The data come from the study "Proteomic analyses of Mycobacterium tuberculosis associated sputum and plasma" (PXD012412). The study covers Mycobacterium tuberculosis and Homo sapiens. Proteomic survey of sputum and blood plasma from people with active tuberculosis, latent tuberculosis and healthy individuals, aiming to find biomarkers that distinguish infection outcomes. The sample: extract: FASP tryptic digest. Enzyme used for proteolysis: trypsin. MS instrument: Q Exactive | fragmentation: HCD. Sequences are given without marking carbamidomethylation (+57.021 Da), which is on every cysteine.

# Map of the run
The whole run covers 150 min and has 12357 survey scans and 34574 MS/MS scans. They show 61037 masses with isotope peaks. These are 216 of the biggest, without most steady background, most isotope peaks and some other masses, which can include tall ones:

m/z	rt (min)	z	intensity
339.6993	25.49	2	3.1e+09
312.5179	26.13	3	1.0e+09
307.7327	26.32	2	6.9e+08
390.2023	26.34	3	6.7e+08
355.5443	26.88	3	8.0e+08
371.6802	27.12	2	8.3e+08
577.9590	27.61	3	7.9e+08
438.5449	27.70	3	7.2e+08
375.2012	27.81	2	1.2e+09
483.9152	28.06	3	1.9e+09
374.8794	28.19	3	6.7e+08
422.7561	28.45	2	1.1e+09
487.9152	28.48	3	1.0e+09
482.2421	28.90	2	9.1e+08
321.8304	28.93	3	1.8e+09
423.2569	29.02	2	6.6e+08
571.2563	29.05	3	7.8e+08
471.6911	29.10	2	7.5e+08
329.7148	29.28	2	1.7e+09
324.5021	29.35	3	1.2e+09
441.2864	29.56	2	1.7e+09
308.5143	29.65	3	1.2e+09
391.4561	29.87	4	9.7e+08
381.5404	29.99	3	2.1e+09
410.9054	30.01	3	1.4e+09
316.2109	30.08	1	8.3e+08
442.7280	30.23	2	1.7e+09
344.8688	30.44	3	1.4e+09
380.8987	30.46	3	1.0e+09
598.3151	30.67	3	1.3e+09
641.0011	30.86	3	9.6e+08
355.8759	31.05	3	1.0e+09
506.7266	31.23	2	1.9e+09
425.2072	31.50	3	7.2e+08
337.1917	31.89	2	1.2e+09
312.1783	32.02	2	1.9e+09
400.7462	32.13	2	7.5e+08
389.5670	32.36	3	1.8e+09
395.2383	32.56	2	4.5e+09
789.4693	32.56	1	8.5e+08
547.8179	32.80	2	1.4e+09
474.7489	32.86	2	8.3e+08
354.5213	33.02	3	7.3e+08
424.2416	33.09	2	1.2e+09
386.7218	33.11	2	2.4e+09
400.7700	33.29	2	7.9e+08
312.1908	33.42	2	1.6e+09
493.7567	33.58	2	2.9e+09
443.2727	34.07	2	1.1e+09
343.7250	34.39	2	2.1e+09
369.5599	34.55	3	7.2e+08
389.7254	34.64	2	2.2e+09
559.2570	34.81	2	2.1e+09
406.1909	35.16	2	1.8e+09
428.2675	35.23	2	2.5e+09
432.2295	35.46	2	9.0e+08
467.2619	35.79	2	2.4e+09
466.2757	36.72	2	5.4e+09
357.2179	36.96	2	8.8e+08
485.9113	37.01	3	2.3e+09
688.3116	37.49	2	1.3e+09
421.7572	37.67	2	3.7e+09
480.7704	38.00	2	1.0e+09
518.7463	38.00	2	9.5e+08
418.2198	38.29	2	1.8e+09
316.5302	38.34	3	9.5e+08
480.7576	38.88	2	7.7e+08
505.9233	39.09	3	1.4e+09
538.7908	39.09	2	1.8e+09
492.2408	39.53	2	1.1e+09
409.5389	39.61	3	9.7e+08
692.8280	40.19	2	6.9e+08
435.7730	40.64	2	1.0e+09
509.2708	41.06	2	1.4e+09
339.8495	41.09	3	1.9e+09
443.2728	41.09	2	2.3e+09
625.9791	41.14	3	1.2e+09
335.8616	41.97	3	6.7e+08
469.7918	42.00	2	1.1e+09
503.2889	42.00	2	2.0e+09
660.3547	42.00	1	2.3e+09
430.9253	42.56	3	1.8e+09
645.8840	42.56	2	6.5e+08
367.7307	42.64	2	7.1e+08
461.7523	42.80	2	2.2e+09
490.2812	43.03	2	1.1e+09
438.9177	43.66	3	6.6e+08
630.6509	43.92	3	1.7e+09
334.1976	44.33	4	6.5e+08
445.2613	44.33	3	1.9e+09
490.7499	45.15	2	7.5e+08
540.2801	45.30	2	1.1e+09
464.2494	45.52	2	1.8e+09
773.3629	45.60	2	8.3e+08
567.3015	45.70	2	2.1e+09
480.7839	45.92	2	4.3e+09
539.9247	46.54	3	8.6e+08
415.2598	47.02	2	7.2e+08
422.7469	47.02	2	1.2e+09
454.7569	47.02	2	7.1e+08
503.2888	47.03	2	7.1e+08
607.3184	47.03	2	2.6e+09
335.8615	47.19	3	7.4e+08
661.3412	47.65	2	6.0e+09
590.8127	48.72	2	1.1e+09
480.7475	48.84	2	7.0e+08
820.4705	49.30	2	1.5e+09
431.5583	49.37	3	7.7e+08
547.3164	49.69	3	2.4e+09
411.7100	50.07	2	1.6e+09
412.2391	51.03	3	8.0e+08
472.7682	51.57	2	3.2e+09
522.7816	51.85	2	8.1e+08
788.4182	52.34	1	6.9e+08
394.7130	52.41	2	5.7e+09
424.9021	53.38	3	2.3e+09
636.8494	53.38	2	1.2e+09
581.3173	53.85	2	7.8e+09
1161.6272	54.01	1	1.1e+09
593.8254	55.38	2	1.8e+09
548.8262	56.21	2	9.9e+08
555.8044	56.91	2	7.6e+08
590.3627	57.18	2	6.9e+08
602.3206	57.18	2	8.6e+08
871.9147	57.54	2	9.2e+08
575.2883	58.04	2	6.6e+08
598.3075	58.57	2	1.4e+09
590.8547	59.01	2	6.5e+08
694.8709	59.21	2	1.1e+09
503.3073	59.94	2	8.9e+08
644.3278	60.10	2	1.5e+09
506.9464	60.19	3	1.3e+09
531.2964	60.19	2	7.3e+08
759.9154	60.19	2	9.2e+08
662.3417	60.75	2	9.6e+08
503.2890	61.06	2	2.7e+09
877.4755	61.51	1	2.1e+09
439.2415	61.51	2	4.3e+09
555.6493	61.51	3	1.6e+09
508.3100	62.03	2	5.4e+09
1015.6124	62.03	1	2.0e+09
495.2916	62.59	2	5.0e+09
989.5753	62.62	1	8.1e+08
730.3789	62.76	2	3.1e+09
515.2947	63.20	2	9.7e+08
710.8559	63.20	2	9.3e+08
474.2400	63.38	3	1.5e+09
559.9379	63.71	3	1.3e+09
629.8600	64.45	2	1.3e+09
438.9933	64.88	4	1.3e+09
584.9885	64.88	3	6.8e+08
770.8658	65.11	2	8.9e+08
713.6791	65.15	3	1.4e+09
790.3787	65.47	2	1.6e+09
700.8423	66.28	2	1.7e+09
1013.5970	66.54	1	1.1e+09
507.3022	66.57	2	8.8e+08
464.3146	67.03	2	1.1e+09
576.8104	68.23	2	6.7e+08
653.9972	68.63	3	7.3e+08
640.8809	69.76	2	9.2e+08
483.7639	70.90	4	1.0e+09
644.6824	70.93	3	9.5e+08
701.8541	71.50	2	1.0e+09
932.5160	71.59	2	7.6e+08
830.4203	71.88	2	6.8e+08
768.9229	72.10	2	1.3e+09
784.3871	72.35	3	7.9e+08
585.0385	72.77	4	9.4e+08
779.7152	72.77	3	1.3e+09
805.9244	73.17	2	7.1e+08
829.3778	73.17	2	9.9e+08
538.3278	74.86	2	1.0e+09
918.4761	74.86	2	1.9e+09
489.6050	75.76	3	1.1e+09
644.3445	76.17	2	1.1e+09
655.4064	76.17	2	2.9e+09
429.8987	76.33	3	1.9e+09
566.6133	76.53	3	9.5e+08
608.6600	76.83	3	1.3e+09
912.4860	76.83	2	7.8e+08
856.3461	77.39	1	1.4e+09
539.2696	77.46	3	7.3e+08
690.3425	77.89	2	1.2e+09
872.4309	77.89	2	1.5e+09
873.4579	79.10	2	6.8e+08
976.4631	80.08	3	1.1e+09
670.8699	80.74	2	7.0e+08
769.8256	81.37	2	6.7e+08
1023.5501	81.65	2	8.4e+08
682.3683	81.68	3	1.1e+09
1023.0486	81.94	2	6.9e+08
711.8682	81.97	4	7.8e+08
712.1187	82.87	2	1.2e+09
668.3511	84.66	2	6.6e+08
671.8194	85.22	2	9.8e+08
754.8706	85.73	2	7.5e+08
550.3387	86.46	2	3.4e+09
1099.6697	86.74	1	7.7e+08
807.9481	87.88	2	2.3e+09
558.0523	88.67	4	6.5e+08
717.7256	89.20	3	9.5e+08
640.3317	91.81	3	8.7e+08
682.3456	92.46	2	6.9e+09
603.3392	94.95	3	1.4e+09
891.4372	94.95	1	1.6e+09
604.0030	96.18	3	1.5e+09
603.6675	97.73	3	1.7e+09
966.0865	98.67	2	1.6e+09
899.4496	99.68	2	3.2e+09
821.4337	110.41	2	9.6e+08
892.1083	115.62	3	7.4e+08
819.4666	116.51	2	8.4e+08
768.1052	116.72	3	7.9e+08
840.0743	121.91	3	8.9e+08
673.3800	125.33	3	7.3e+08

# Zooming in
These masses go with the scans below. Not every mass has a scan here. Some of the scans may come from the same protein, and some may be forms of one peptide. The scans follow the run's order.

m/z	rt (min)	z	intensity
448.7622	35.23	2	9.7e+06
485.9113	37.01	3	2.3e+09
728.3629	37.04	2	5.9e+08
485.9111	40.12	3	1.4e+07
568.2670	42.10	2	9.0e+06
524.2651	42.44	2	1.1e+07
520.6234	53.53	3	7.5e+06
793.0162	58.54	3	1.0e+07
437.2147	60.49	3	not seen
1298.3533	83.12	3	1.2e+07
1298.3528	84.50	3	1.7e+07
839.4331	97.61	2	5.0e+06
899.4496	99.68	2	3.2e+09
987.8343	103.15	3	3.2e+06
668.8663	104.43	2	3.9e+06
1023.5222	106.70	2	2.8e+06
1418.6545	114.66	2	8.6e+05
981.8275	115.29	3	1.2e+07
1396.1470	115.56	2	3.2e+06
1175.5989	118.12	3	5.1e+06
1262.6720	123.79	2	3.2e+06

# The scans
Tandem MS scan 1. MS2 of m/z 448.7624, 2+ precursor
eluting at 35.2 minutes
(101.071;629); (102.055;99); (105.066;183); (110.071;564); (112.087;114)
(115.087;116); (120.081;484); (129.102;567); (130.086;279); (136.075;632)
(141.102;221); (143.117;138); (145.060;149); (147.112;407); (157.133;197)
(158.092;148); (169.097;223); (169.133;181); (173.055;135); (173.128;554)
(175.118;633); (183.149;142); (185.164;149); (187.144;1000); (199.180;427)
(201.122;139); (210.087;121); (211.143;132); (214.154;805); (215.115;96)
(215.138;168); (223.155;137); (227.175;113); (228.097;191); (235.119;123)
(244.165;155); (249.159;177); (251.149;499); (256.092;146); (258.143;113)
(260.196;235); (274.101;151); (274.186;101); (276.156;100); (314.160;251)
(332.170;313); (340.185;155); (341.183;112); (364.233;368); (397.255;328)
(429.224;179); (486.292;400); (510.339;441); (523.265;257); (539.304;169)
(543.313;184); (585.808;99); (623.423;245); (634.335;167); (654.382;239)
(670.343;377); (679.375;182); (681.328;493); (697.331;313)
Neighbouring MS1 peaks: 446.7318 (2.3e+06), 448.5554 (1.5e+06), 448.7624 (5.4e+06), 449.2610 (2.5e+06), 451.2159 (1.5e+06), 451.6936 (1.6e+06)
Explained peaks:
m/z 147.112: y1
m/z 260.196: y2
m/z 397.255: y3
m/z 510.339: y4
m/z 623.423: y5
m/z 173.055: b2
m/z 274.101: b3
m/z 129.102: y1-H2O
m/z 130.086: y1-NH3
m/z 256.092: b3-H2O
m/z 145.060: a2
m/z 110.071: imm(H)
Candidate peptides:
1) DGTIIHLK (90%)
From: Tyrosine-protein phosphatase non-receptor type 6 (PTPN6, P29350)

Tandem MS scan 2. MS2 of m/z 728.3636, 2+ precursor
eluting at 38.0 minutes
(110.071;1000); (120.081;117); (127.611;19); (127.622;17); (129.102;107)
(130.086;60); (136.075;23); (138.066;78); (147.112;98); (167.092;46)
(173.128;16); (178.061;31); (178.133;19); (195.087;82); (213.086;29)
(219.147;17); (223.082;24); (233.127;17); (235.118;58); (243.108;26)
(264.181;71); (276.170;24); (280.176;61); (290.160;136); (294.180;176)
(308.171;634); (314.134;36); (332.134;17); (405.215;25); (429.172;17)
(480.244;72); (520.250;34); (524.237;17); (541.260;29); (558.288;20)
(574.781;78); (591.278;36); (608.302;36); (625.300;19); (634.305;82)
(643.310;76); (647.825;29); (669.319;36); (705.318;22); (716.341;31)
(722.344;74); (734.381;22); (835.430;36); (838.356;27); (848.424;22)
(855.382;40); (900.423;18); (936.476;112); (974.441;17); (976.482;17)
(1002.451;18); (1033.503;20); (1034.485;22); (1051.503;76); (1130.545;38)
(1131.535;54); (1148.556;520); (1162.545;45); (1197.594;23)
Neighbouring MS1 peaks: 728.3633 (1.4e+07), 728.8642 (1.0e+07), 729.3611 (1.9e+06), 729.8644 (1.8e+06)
Explained peaks:
m/z 147.112: y1
m/z 294.180: y2
m/z 480.244: y4
m/z 608.302: y5
m/z 722.344: y6
m/z 835.430: y7
m/z 936.476: y8
m/z 1051.503: y9
m/z 1148.556: y10
m/z 574.781: y10 2+
m/z 643.310: y11 2+
m/z 308.171: b3
m/z 520.250: b5
m/z 734.381: b7
m/z 848.424: b8
m/z 976.482: b9
m/z 1033.503: b10
m/z 1162.545: b11
m/z 129.102: y1-H2O
m/z 130.086: y1-NH3
m/z 276.170: y2-H2O
m/z 405.215: y3-H2O
m/z 591.278: y5-NH3
m/z 705.318: y6-NH3
m/z 1034.485: y9-NH3
m/z 1130.545: y10-H2O
m/z 1131.535: y10-NH3
m/z 634.305: y11-H2O 2+
m/z 290.160: b3-H2O
m/z 280.176: a3
m/z 167.092: internal-GH-CO
m/z 195.087: internal-GH
m/z 213.086: internal-PD
m/z 235.118: internal-HP
m/z 243.108: internal-NQ
m/z 314.134: internal-PDT
m/z 429.172: internal-NQGE
m/z 541.260: internal-PDTLN
m/z 669.319: internal-PDTLNQ
m/z 110.071: imm(H)
m/z 120.081: imm(F)
Candidate peptides:
1) LGHPDTLNQGEFK (99%)
From: Protein S100-A9 (S100A9, P06702)

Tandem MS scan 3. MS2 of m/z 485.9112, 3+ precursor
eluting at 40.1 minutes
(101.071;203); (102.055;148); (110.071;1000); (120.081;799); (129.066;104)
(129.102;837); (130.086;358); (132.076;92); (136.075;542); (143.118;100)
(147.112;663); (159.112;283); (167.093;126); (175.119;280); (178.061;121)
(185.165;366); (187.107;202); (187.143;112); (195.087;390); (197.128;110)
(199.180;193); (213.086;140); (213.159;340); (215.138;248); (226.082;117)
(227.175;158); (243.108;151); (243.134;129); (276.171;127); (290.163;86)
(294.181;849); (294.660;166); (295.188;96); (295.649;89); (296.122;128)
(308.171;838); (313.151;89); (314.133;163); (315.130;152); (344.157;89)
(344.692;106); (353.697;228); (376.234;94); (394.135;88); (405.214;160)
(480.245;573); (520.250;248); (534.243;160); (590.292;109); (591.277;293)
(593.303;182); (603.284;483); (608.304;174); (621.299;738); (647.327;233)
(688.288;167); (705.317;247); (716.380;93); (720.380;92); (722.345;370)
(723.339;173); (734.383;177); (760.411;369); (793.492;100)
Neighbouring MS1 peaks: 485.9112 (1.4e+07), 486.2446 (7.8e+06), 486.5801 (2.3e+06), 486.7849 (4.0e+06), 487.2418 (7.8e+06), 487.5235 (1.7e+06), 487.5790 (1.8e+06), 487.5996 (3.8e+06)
The same neutral mass as scan 2, at another charge, but 2 min later. Shared peaks include that scan's b3, b5, b7, y1, y2, y4, y5 and y6.
Explained peaks:
m/z 147.112: y1
m/z 294.181: y2
m/z 480.245: y4
m/z 608.304: y5
m/z 722.345: y6
m/z 308.171: b3
m/z 520.250: b5
m/z 621.299: b6
m/z 734.383: b7
m/z 129.102: y1-H2O
m/z 130.086: y1-NH3
m/z 276.171: y2-H2O
m/z 405.214: y3-H2O
m/z 590.292: y5-H2O
m/z 591.277: y5-NH3
m/z 295.649: y5-H2O 2+
m/z 705.317: y6-NH3
m/z 290.163: b3-H2O
m/z 603.284: b6-H2O
m/z 143.118: a2
m/z 593.303: a6
m/z 167.093: internal-GH-CO
m/z 187.143: internal-TL-CO
m/z 195.087: internal-GH
m/z 197.128: internal-TL-H2O
m/z 213.086: internal-PD
m/z 215.138: internal-TL
m/z 243.108: internal-NQ
m/z 296.122: internal-PDT-H2O
m/z 314.133: internal-PDT
m/z 315.130: internal-QGE
m/z 101.071: imm(Q)
m/z 102.055: imm(E)
m/z 110.071: imm(H)
m/z 120.081: imm(F)
Candidate peptides:
1) LGHPDTLNQGEFK (99%)
From: Protein S100-A9 (S100A9, P06702)

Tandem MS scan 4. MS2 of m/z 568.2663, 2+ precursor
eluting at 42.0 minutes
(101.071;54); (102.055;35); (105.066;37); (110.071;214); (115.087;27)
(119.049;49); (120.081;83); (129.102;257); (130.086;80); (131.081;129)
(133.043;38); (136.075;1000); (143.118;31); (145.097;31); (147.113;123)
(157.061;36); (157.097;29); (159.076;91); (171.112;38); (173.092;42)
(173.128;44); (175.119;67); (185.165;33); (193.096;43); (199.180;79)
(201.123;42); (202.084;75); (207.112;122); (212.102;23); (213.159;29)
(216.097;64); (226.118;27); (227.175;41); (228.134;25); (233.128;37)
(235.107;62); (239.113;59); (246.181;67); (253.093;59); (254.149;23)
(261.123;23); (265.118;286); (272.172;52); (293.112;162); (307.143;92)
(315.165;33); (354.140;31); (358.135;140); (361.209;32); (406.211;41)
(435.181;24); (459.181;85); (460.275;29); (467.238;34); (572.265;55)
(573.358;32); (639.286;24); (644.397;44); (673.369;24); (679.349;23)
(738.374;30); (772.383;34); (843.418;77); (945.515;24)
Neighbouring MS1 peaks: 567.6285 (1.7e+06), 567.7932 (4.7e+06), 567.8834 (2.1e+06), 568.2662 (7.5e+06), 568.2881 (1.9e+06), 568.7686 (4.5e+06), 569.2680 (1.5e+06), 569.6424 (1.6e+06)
Explained peaks:
m/z 358.135: y3
m/z 459.181: y4
m/z 572.265: y5
m/z 772.383: y7
m/z 843.418: y8
m/z 293.112: b2
m/z 265.118: a2
m/z 131.081: internal-AS-CO
m/z 159.076: internal-AS
m/z 173.128: internal-SI-CO
m/z 199.180: internal-IL-CO
m/z 201.123: internal-SI
m/z 227.175: internal-IL
m/z 239.113: internal-TH
m/z 253.093: internal-HD
m/z 354.140: internal-THD
m/z 102.055: imm(E)
m/z 110.071: imm(H)
m/z 136.075: imm(Y)
Candidate peptides:
1) YEASILTHDS (75%)
From: Fibrinogen gamma chain (FGG, P02679), if the peptide is right

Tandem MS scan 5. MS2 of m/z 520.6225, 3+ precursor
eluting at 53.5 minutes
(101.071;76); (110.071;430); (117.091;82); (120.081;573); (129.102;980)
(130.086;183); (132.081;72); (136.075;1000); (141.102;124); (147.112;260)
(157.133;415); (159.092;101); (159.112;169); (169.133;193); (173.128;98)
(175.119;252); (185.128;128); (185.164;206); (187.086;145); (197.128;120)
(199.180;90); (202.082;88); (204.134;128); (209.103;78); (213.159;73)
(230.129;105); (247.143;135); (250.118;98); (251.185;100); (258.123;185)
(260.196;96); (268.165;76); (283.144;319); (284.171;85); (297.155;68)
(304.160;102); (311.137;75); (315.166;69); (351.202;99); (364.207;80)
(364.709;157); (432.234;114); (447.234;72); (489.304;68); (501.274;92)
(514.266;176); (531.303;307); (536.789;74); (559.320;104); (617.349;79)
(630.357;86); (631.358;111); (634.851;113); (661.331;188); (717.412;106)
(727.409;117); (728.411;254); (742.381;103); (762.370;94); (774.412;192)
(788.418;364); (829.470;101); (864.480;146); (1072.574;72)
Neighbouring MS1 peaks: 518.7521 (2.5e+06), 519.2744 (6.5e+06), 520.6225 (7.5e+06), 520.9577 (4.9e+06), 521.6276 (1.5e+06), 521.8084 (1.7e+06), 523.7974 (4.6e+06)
Explained peaks:
m/z 147.112: y1
m/z 260.196: y2
m/z 489.304: y4
m/z 717.412: y6
m/z 864.480: y7
m/z 501.274: y8 2+
m/z 1072.574: y9
m/z 536.789: y9 2+
m/z 634.851: y11 2+
m/z 559.320: b5
m/z 129.102: y1-H2O
m/z 130.086: y1-NH3
m/z 268.165: internal-PVA
m/z 101.071: imm(Q)
m/z 110.071: imm(H)
m/z 120.081: imm(F)
m/z 136.075: imm(Y)
Candidate peptides:
1) KYPVAHFIDQTLK (99%)
From: Plasma protease C1 inhibitor (SERPING1, P05155)

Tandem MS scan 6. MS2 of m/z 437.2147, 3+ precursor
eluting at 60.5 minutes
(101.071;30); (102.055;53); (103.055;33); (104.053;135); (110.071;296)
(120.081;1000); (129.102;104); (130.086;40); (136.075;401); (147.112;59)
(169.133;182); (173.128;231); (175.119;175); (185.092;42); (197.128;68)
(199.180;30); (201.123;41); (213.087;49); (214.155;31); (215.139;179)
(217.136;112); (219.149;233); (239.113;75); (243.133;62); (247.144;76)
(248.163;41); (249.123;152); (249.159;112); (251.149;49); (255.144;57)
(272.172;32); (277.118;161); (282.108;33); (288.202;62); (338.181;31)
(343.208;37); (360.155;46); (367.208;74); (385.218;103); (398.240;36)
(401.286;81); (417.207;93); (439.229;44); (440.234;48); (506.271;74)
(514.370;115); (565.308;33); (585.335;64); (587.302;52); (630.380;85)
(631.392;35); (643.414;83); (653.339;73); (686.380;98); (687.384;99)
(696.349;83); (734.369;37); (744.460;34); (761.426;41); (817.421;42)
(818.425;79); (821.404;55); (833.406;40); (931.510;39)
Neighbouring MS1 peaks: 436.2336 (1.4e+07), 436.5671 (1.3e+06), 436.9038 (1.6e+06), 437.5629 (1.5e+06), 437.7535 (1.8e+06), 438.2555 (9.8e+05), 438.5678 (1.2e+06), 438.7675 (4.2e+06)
Explained peaks:
m/z 175.119: y1
m/z 440.234: y3
m/z 587.302: y4
m/z 734.369: y5
m/z 821.404: y6
m/z 249.159: a2
m/z 101.071: imm(Q)
m/z 110.071: imm(H)
m/z 120.081: imm(F)
m/z 136.075: imm(Y)
Candidate peptides:
1) YLDPSFFQHR (70%)
From: Transmembrane 9 superfamily member 3 (TM9SF3, Q9HD45), if the peptide is right
Likely also present: VFELMTSLHTK, charge 3, m/z 435.90; its peaks: y1 147.112, b2 247.144, y3 385.218, y5 585.335, y6 686.380, y7 817.421

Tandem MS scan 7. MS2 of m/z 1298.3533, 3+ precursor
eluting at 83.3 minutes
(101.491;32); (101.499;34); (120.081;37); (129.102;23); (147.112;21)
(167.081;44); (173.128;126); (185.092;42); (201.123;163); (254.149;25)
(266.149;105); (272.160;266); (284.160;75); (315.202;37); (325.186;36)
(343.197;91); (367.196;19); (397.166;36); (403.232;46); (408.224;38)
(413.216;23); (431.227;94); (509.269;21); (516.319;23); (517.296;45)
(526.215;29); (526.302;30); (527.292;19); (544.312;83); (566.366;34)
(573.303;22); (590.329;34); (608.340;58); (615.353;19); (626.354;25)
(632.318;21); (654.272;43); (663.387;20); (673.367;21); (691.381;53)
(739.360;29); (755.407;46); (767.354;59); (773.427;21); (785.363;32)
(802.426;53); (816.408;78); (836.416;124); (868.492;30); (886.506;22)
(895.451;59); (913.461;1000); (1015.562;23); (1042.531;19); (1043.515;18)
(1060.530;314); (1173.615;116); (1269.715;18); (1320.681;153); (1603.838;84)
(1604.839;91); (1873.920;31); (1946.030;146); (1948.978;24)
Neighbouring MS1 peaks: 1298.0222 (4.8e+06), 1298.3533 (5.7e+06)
Explained peaks:
m/z 526.302: y4
m/z 673.367: y5
m/z 802.426: y6
m/z 343.197: b3
m/z 325.186: b3-H2O
m/z 315.202: a3
m/z 120.081: imm(F)
Candidate peptides:
1) LQTQGLGTALKILFSEKLIANMPESGPSYEFHLTR at M+3 (50%)
2) LQTQGLGTALKILFSEKLIAN[Deamidated]MPESGPSYEFHLTR at M+2 (5%)
Deamidation and a 13C precursor both add about 1 Da.
From: ERO1-like protein alpha (ERO1A, Q96HE7), if the peptide is right

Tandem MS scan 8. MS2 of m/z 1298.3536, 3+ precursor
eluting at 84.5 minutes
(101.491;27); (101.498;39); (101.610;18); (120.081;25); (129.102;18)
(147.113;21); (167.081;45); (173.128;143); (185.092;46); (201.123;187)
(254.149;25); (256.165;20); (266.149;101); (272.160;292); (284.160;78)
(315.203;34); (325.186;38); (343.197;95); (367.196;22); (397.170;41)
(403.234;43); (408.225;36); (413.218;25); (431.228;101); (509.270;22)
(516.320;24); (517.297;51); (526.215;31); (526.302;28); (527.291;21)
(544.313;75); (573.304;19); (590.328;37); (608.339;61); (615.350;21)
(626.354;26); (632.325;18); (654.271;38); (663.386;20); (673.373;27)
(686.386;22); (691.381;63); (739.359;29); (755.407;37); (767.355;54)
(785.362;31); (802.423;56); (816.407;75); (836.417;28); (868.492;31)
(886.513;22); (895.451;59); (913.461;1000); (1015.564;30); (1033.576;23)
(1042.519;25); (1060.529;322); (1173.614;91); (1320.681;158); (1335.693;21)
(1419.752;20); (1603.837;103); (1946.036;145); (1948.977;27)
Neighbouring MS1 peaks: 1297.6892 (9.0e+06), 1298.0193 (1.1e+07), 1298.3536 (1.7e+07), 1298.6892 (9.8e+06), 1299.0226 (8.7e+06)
Explained peaks:
m/z 526.302: y4
m/z 673.373: y5
m/z 802.423: y6
m/z 343.197: b3
m/z 1419.752: b27 2+
m/z 509.270: y4-NH3
m/z 325.186: b3-H2O
m/z 315.203: a3
m/z 120.081: imm(F)
Candidate peptides:
1) LQTQGLGTALKILFSEKLIANMPESGPSYEFHLTR at M+3 (55%)
From: ERO1-like protein alpha (ERO1A, Q96HE7), if the peptide is right

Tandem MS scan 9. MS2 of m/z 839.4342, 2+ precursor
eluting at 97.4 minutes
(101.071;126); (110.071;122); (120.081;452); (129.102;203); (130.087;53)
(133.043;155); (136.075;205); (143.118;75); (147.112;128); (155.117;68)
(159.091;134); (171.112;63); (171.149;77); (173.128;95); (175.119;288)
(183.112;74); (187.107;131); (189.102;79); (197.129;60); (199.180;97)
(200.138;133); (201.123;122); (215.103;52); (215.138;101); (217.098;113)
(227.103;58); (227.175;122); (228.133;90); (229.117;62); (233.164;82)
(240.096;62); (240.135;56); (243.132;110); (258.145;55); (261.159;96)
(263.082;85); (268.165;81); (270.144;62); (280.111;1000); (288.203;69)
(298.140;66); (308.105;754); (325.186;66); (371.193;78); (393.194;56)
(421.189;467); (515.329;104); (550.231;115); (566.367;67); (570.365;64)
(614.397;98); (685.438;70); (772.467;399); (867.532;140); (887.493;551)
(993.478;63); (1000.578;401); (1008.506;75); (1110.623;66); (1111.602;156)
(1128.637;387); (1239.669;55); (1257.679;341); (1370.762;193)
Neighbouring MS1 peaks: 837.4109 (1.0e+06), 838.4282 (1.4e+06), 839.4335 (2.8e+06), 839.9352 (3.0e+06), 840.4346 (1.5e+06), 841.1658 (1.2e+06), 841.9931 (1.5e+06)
Explained peaks:
m/z 175.119: y1
m/z 288.203: y2
m/z 515.329: y4
m/z 614.397: y5
m/z 685.438: y6
m/z 772.467: y7
m/z 887.493: y8
m/z 1000.578: y9
m/z 1128.637: y10
m/z 1257.679: y11
m/z 1370.762: y12
m/z 308.105: b2
m/z 421.189: b3
m/z 550.231: b4
m/z 1110.623: y10-H2O
m/z 1111.602: y10-NH3
m/z 1239.669: y11-H2O
m/z 133.043: a1
m/z 280.111: a2
m/z 393.194: a3
m/z 143.118: internal-AV-CO
m/z 171.112: internal-AV
m/z 199.180: internal-II-CO
m/z 200.138: internal-NI-CO
m/z 201.123: internal-ID-CO
m/z 215.138: internal-LE-CO
m/z 227.175: internal-II
m/z 228.133: internal-NI
m/z 229.117: internal-ID
m/z 233.164: internal-FL-CO
m/z 240.135: internal-SAV-H2O
m/z 243.132: internal-LE
m/z 258.145: internal-SAV
m/z 261.159: internal-FL
m/z 371.193: internal-LEQ
m/z 101.071: imm(Q)
m/z 120.081: imm(F)
Candidate peptides:
1) CFLEQIDSAVNIIR (99%)
From: 2'-5'-oligoadenylate synthase 2 (OAS2, P29728)

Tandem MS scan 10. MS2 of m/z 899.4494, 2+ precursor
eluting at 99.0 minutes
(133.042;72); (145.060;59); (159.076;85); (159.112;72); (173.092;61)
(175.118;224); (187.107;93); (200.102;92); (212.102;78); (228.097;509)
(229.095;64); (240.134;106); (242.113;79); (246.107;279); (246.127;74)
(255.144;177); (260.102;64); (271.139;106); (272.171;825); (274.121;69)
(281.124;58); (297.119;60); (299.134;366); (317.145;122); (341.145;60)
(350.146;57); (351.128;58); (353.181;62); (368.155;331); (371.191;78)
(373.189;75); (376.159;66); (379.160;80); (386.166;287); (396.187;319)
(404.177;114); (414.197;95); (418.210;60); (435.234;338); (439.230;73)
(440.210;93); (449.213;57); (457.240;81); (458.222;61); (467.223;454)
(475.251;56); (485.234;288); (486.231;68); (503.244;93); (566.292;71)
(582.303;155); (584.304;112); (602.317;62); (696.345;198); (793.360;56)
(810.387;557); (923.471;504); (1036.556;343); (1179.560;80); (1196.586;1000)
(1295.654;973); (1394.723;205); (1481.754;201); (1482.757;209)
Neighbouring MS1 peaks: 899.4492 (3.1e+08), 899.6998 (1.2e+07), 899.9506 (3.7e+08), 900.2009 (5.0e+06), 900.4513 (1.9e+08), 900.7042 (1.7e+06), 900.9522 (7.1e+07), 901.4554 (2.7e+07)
Explained peaks:
m/z 175.118: y1
m/z 272.171: y2
m/z 435.234: y3
m/z 582.303: y4
m/z 696.345: y5
m/z 810.387: y6
m/z 923.471: y7
m/z 1036.556: y8
m/z 1196.586: y9
m/z 1295.654: y10
m/z 1394.723: y11
m/z 1481.754: y12
m/z 145.060: b2
m/z 246.107: b3
m/z 317.145: b4
m/z 404.177: b5
m/z 503.244: b6
m/z 602.317: b7
m/z 255.144: y2-NH3
m/z 418.210: y3-NH3
m/z 793.360: y6-NH3
m/z 1179.560: y9-NH3
m/z 228.097: b3-H2O
m/z 299.134: b4-H2O
m/z 386.166: b5-H2O
m/z 485.234: b6-H2O
m/z 584.304: b7-H2O
m/z 475.251: a6
m/z 159.076: internal-GT
m/z 159.112: internal-SV-CO
m/z 173.092: internal-TA
m/z 187.107: internal-SV
m/z 246.127: internal-CL-CO
m/z 274.121: internal-CL
m/z 373.189: internal-VCL
m/z 376.159: internal-NNF
m/z 133.042: imm(C(cam))
m/z 1482.757: y12 13C
Candidate peptides:
1) SGTASVVCLLNNFYPR (99%)
From: Immunoglobulin kappa light chain (P0DOX7) (or a close relative)

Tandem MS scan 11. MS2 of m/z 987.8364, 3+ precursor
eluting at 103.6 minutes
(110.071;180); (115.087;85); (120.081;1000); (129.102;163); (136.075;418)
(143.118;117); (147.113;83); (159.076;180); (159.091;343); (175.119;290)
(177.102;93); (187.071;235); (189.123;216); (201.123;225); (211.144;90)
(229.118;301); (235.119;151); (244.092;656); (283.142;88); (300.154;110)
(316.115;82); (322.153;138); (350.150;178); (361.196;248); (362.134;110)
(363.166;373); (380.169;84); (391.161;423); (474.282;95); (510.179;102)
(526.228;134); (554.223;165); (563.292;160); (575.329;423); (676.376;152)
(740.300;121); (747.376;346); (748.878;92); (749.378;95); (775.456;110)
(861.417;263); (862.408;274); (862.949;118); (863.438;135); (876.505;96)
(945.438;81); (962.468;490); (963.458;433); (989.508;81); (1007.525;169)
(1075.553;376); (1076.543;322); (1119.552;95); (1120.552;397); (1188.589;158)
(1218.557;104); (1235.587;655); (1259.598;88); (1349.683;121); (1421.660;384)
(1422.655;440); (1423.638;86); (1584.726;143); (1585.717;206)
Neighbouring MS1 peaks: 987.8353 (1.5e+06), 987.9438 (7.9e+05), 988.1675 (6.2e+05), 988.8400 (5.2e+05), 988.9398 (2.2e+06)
Explained peaks:
m/z 189.123: y2
m/z 676.376: b7
m/z 1007.525: b10
m/z 1349.683: b13
m/z 748.878: b14 2+
m/z 989.508: b10-H2O
m/z 115.087: a2
m/z 110.071: imm(H)
m/z 120.081: imm(F)
m/z 749.378: b14 2+ 13C
Candidate peptides:
1) AALPSHVVTMLDNFPTNLHPMSQLSAAV (90%)
From: Citrate synthase, mitochondrial (CS, O75390)

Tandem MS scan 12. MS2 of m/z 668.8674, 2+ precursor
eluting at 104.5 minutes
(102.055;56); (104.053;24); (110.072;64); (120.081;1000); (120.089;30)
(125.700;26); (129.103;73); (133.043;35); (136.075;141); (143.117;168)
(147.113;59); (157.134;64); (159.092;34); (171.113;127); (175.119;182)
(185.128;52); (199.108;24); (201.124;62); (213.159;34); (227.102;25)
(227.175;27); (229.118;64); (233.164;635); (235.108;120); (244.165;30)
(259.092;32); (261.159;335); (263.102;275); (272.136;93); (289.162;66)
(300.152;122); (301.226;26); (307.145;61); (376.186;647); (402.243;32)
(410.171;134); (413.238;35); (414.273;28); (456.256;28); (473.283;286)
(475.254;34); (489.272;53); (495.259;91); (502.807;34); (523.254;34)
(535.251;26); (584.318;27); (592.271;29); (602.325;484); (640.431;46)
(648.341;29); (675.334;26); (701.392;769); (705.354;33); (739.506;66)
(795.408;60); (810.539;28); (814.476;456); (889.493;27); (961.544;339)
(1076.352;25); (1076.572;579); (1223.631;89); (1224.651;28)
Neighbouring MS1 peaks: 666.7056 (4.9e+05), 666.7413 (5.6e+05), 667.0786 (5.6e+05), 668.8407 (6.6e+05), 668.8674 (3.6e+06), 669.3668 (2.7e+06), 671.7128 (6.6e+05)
Explained peaks:
m/z 175.119: y1
m/z 289.162: y2
m/z 402.243: y3
m/z 473.283: y4
m/z 602.325: y5
m/z 701.392: y6
m/z 814.476: y7
m/z 961.544: y8
m/z 1076.572: y9
m/z 1223.631: y10
m/z 261.159: b2
m/z 376.186: b3
m/z 523.254: b4
m/z 272.136: y2-NH3
m/z 456.256: y4-NH3
m/z 584.318: y5-H2O
m/z 233.164: a2
m/z 495.259: a4
m/z 157.134: internal-AI-CO
m/z 185.128: internal-AI
m/z 201.124: internal-VE-CO
m/z 213.159: internal-LV
m/z 229.118: internal-VE
m/z 235.108: internal-FD-CO
m/z 263.102: internal-FD
m/z 300.152: internal-VEA
m/z 410.171: internal-FDF
m/z 413.238: internal-LVEA
m/z 475.254: internal-DFLV
m/z 489.272: internal-FLVE
m/z 102.055: imm(E)
m/z 120.081: imm(F)
Candidate peptides:
1) LFDFLVEAINR (99%)
From: Unconventional myosin-If (MYO1F, O00160)

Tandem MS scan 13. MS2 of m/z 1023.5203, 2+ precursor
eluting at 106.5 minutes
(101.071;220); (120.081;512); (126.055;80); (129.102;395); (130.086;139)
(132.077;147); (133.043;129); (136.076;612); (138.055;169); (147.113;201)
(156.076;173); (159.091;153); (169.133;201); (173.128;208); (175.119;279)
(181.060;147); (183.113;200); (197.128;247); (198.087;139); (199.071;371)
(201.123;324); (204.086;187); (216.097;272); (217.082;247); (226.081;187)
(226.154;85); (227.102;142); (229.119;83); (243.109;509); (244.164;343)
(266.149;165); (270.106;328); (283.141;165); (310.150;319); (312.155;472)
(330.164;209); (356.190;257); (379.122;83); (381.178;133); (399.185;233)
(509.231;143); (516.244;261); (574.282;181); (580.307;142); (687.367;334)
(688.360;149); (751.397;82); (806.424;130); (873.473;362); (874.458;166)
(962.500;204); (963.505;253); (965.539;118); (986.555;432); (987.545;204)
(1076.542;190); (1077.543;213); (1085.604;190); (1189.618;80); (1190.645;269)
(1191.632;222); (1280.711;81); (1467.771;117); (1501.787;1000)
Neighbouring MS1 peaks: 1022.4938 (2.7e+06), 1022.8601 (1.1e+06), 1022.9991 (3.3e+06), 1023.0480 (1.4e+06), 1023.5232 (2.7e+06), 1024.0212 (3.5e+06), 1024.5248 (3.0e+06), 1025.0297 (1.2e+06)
Explained peaks:
m/z 147.113: y1
m/z 244.164: y2
m/z 574.282: y5
m/z 687.367: y6
m/z 873.473: y8
m/z 986.555: y9
m/z 1501.787: y14
m/z 751.397: y14 2+
m/z 217.082: b2
m/z 330.164: b3
m/z 129.102: y1-H2O
m/z 130.086: y1-NH3
m/z 226.154: y2-H2O
m/z 806.424: y15-H2O 2+
m/z 199.071: b2-H2O
m/z 312.155: b3-H2O
m/z 399.185: b4-H2O
m/z 270.106: internal-PGD
m/z 283.141: internal-QPG
m/z 516.244: internal-PGDFV
m/z 101.071: imm(Q)
m/z 120.081: imm(F)
Candidate peptides:
1) ESLSQPGDFVLSVLSDQPK (99%)
From: Tyrosine-protein phosphatase non-receptor type 6 (PTPN6, P29350)

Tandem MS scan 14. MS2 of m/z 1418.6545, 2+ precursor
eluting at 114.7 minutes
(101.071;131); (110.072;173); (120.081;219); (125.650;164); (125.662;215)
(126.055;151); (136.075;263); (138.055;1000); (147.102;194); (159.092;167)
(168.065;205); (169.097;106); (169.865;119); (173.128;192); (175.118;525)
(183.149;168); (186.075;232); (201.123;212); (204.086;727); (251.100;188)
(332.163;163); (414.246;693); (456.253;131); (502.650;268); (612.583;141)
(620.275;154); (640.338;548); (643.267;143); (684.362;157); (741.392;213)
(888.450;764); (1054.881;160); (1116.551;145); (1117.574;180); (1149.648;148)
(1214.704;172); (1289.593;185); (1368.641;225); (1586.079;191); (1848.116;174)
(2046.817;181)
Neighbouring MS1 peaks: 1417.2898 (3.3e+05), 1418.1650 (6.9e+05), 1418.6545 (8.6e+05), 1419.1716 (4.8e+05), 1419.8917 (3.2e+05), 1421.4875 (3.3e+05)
Explained peaks:
m/z 175.118: y1
m/z 414.246: y4
m/z 640.338: y6
m/z 741.392: y7
m/z 888.450: y8
m/z 1116.551: y10
m/z 1368.641: y12
m/z 201.123: b2
m/z 332.163: b3
m/z 173.128: a2
m/z 169.097: internal-PA
m/z 101.071: imm(Q)
m/z 110.072: imm(H)
m/z 120.081: imm(F)
m/z 159.092: imm(W)
Candidate peptides:
1) SLMFM[Oxidation]QWGQ[Deamidated]LLDHDLDFTPEPAAR at M+1 (45%)
2) SLMFM[Oxidation]Q[Deamidated]WGQLLDHDLDFTPEPAAR at M+1 (35%)
3) SLMFM[Oxidation]QWGQLLDHDLDFTPEPAAR at M+2 (5%)
Deamidation and a 13C precursor both add about 1 Da.
From: Myeloperoxidase (MPO, P05164)

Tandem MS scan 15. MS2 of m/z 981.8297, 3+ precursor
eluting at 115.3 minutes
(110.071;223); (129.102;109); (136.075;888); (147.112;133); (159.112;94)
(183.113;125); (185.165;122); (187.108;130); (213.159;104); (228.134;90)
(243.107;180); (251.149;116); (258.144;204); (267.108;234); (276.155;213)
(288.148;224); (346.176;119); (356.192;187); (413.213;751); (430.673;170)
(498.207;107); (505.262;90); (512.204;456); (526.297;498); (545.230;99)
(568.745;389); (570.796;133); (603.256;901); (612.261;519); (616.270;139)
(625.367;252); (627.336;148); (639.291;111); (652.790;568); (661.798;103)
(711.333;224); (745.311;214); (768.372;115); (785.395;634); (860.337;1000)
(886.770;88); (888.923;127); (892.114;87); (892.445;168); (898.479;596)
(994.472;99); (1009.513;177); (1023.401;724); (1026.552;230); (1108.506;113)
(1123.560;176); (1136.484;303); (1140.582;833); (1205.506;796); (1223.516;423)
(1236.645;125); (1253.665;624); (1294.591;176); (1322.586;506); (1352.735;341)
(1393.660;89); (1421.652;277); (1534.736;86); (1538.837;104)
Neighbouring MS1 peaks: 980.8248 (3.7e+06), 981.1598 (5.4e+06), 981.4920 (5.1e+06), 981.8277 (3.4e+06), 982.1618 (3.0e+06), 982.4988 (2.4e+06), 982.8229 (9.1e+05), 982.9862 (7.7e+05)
Explained peaks:
m/z 147.112: y1
m/z 1009.513: y8
m/z 505.262: y8 2+
m/z 1123.560: y9
m/z 1236.645: y10
m/z 129.102: y1-H2O
m/z 110.071: imm(H)
m/z 136.075: imm(Y)
Candidate peptides:
1) TCKMSQLERNIETIINTFHQYSVK at M+3 (60%)
From: Protein S100-A9 (S100A9, P06702), if the peptide is right

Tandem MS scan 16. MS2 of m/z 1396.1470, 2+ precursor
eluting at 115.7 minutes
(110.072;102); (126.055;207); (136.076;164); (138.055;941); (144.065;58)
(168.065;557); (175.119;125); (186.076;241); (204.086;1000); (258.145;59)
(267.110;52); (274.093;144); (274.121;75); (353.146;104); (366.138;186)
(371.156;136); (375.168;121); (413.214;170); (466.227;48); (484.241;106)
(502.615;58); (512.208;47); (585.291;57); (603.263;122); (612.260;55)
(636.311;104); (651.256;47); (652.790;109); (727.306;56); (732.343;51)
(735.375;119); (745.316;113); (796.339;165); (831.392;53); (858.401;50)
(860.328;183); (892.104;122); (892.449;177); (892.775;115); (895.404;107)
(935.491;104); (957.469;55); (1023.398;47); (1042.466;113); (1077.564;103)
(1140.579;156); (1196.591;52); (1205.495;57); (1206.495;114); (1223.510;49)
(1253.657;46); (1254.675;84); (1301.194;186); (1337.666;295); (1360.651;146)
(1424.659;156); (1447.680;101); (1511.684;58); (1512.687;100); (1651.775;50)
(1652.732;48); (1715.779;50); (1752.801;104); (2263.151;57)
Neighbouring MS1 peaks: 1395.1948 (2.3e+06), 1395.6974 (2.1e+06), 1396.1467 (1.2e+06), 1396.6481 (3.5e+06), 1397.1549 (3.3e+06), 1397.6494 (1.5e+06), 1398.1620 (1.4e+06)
Explained peaks:
m/z 175.119: y1
m/z 796.339: y5
m/z 895.404: y6
m/z 1042.466: y7
m/z 1424.659: y11
m/z 1511.684: y12
m/z 1715.779: y14
m/z 858.401: y14 2+
m/z 651.256: y4-NH3
m/z 732.343: y5-CH4SO
m/z 1360.651: y11-CH4SO
m/z 1651.775: y14-CH4SO
m/z 371.156: b4-H2O
m/z 484.241: b5-H2O
m/z 585.291: b6-H2O
m/z 745.316: b7-H2O
m/z 957.469: b9-H2O
m/z 1512.687: y12 13C
Candidate peptides:
1) ESATITCLVTGFSPADVFVQW[Dioxidation]M[Oxidation]QR (40%)
From: Immunoglobulin heavy constant mu (IGHM, P01871) (or a close relative), if the peptide is right

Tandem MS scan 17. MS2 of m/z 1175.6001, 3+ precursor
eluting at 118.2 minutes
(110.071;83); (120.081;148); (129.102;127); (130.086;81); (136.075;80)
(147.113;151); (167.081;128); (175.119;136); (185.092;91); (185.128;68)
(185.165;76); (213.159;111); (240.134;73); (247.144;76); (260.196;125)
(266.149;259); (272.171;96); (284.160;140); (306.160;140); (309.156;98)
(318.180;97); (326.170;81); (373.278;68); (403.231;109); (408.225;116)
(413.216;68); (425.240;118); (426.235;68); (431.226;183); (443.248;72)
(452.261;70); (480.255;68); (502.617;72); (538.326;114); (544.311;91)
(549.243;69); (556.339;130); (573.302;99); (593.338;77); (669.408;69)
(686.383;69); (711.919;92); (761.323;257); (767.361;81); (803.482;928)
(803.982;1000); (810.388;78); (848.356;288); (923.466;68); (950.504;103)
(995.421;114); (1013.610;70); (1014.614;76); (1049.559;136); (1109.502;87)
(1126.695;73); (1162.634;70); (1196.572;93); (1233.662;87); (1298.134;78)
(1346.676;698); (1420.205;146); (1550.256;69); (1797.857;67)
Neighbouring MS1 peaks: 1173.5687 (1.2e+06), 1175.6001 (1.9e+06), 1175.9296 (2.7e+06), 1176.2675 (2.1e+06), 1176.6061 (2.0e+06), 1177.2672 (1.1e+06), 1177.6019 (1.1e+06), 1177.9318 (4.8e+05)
Compared with scan 10, this peptide measures about 1726.89 Da heavier. Shared peaks include that scan's y1, y2, y6, y7 and y9.
Explained peaks:
m/z 175.119: y1
m/z 272.171: y2
m/z 810.388: y6
m/z 923.466: y7
m/z 1196.572: y9
m/z 1298.134: y23 2+
m/z 1346.676: y24 2+
m/z 1420.205: y25 2+
m/z 1550.256: y27 2+
m/z 240.134: b3
m/z 426.235: b5
m/z 573.302: b6
m/z 686.383: b7
m/z 309.156: b4-H2O
m/z 408.225: b5-H2O
m/z 266.149: internal-PSV-H2O
m/z 284.160: internal-PSV
m/z 431.226: internal-PSVF
m/z 544.311: internal-PSVFI
m/z 120.081: imm(F)
m/z 136.075: imm(Y)
Candidate peptides:
1) AAPSVFIFPPSDEQLKSGTASVVCLLNNFYPR (90%)
From: Immunoglobulin kappa light chain (P0DOX7) (or a close relative)

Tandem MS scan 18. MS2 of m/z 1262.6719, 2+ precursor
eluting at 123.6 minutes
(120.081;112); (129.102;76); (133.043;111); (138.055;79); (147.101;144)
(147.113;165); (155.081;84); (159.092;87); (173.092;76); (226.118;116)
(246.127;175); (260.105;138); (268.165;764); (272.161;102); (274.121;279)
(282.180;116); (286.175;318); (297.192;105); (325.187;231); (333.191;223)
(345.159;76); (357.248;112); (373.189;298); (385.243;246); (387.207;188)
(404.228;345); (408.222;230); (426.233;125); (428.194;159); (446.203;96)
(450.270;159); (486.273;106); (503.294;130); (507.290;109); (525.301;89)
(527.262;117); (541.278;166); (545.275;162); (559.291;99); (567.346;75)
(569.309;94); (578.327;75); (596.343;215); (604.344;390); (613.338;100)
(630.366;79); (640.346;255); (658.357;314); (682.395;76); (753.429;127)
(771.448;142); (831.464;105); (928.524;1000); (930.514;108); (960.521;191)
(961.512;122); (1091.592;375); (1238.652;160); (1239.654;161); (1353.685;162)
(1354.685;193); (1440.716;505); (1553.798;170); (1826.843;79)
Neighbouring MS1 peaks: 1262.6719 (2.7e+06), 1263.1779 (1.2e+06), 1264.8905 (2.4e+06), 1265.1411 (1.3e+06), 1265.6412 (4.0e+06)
Explained peaks:
m/z 147.113: y1
m/z 333.191: y2
m/z 404.228: y3
m/z 503.294: y4
m/z 604.344: y5
m/z 831.464: y8
m/z 928.524: y9
m/z 1091.592: y10
m/z 1238.652: y11
m/z 1353.685: y12
m/z 1440.716: y13
m/z 1553.798: y14
m/z 486.273: b5
m/z 129.102: y1-H2O
m/z 387.207: y3-NH3
m/z 226.118: internal-PGA
m/z 268.165: internal-ATL-H2O
m/z 272.161: internal-AVT
m/z 286.175: internal-ATL
m/z 325.187: internal-PGAV
m/z 373.189: internal-LVC
m/z 385.243: internal-ATLV
m/z 426.233: internal-PGAVT
m/z 525.301: internal-PGAVTV
m/z 120.081: imm(F)
m/z 133.043: imm(C(cam))
m/z 159.092: imm(W)
m/z 1239.654: y11 13C
m/z 1354.685: y12 13C
Candidate peptides:
1) ANKATLVCLISDFYPGAVTVAWK (90%)
From: Immunoglobulin lambda-1 light chain (P0DOX8) (or a close relative)

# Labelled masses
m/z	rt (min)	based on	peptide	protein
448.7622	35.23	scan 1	DGTIIHLK	PTPN6
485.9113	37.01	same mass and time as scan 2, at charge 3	LGHPDTLNQGEFK	S100A9
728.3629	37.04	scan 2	LGHPDTLNQGEFK	S100A9
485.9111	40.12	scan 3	LGHPDTLNQGEFK	S100A9
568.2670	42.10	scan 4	YEASILTHDS (uncertain)	FGG, if the peptide is right
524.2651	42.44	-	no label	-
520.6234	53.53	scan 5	KYPVAHFIDQTLK	SERPING1
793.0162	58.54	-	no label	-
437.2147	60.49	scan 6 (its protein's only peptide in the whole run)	YLDPSFFQHR (uncertain)	TM9SF3, if the peptide is right (rests on one peptide)
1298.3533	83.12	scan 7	LQTQGLGTALKILFSEKLIANMPESGPSYEFHLTR at M+3 (uncertain)	ERO1A, if the peptide is right
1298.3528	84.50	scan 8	LQTQGLGTALKILFSEKLIANMPESGPSYEFHLTR at M+3 (uncertain)	ERO1A, if the peptide is right
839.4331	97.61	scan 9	CFLEQIDSAVNIIR	OAS2
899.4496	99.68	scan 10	SGTASVVCLLNNFYPR	Immunoglobulin kappa light chain (P0DOX7) (or a close relative)
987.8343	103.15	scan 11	AALPSHVVTMLDNFPTNLHPMSQLSAAV	CS
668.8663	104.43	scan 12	LFDFLVEAINR	MYO1F
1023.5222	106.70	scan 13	ESLSQPGDFVLSVLSDQPK	PTPN6
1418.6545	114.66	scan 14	SLMFM[Oxidation]QWGQ[Deamidated]LLDHDLDFTPEPAAR at M+1 (uncertain)	MPO
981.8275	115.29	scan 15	TCKMSQLERNIETIINTFHQYSVK at M+3 (uncertain)	S100A9, if the peptide is right
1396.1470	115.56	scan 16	ESATITCLVTGFSPADVFVQW[Dioxidation]M[Oxidation]QR (only a guess)	IGHM (or a close relative), if the peptide is right
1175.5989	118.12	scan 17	AAPSVFIFPPSDEQLKSGTASVVCLLNNFYPR	Immunoglobulin kappa light chain (P0DOX7) (or a close relative)
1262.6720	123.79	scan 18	ANKATLVCLISDFYPGAVTVAWK	Immunoglobulin lambda-1 light chain (P0DOX8) (or a close relative)

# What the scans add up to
- Scans 1 and 13: 2 peptides of Tyrosine-protein phosphatase non-receptor type 6 (PTPN6, P29350). These scans cover residues 90-97 and 137-155 of its 595 residues.
- Scans 10 and 17: 2 peptides of Immunoglobulin kappa light chain (P0DOX7). These scans cover residues 111-142 of its 214 residues. Each could also come from a close relative.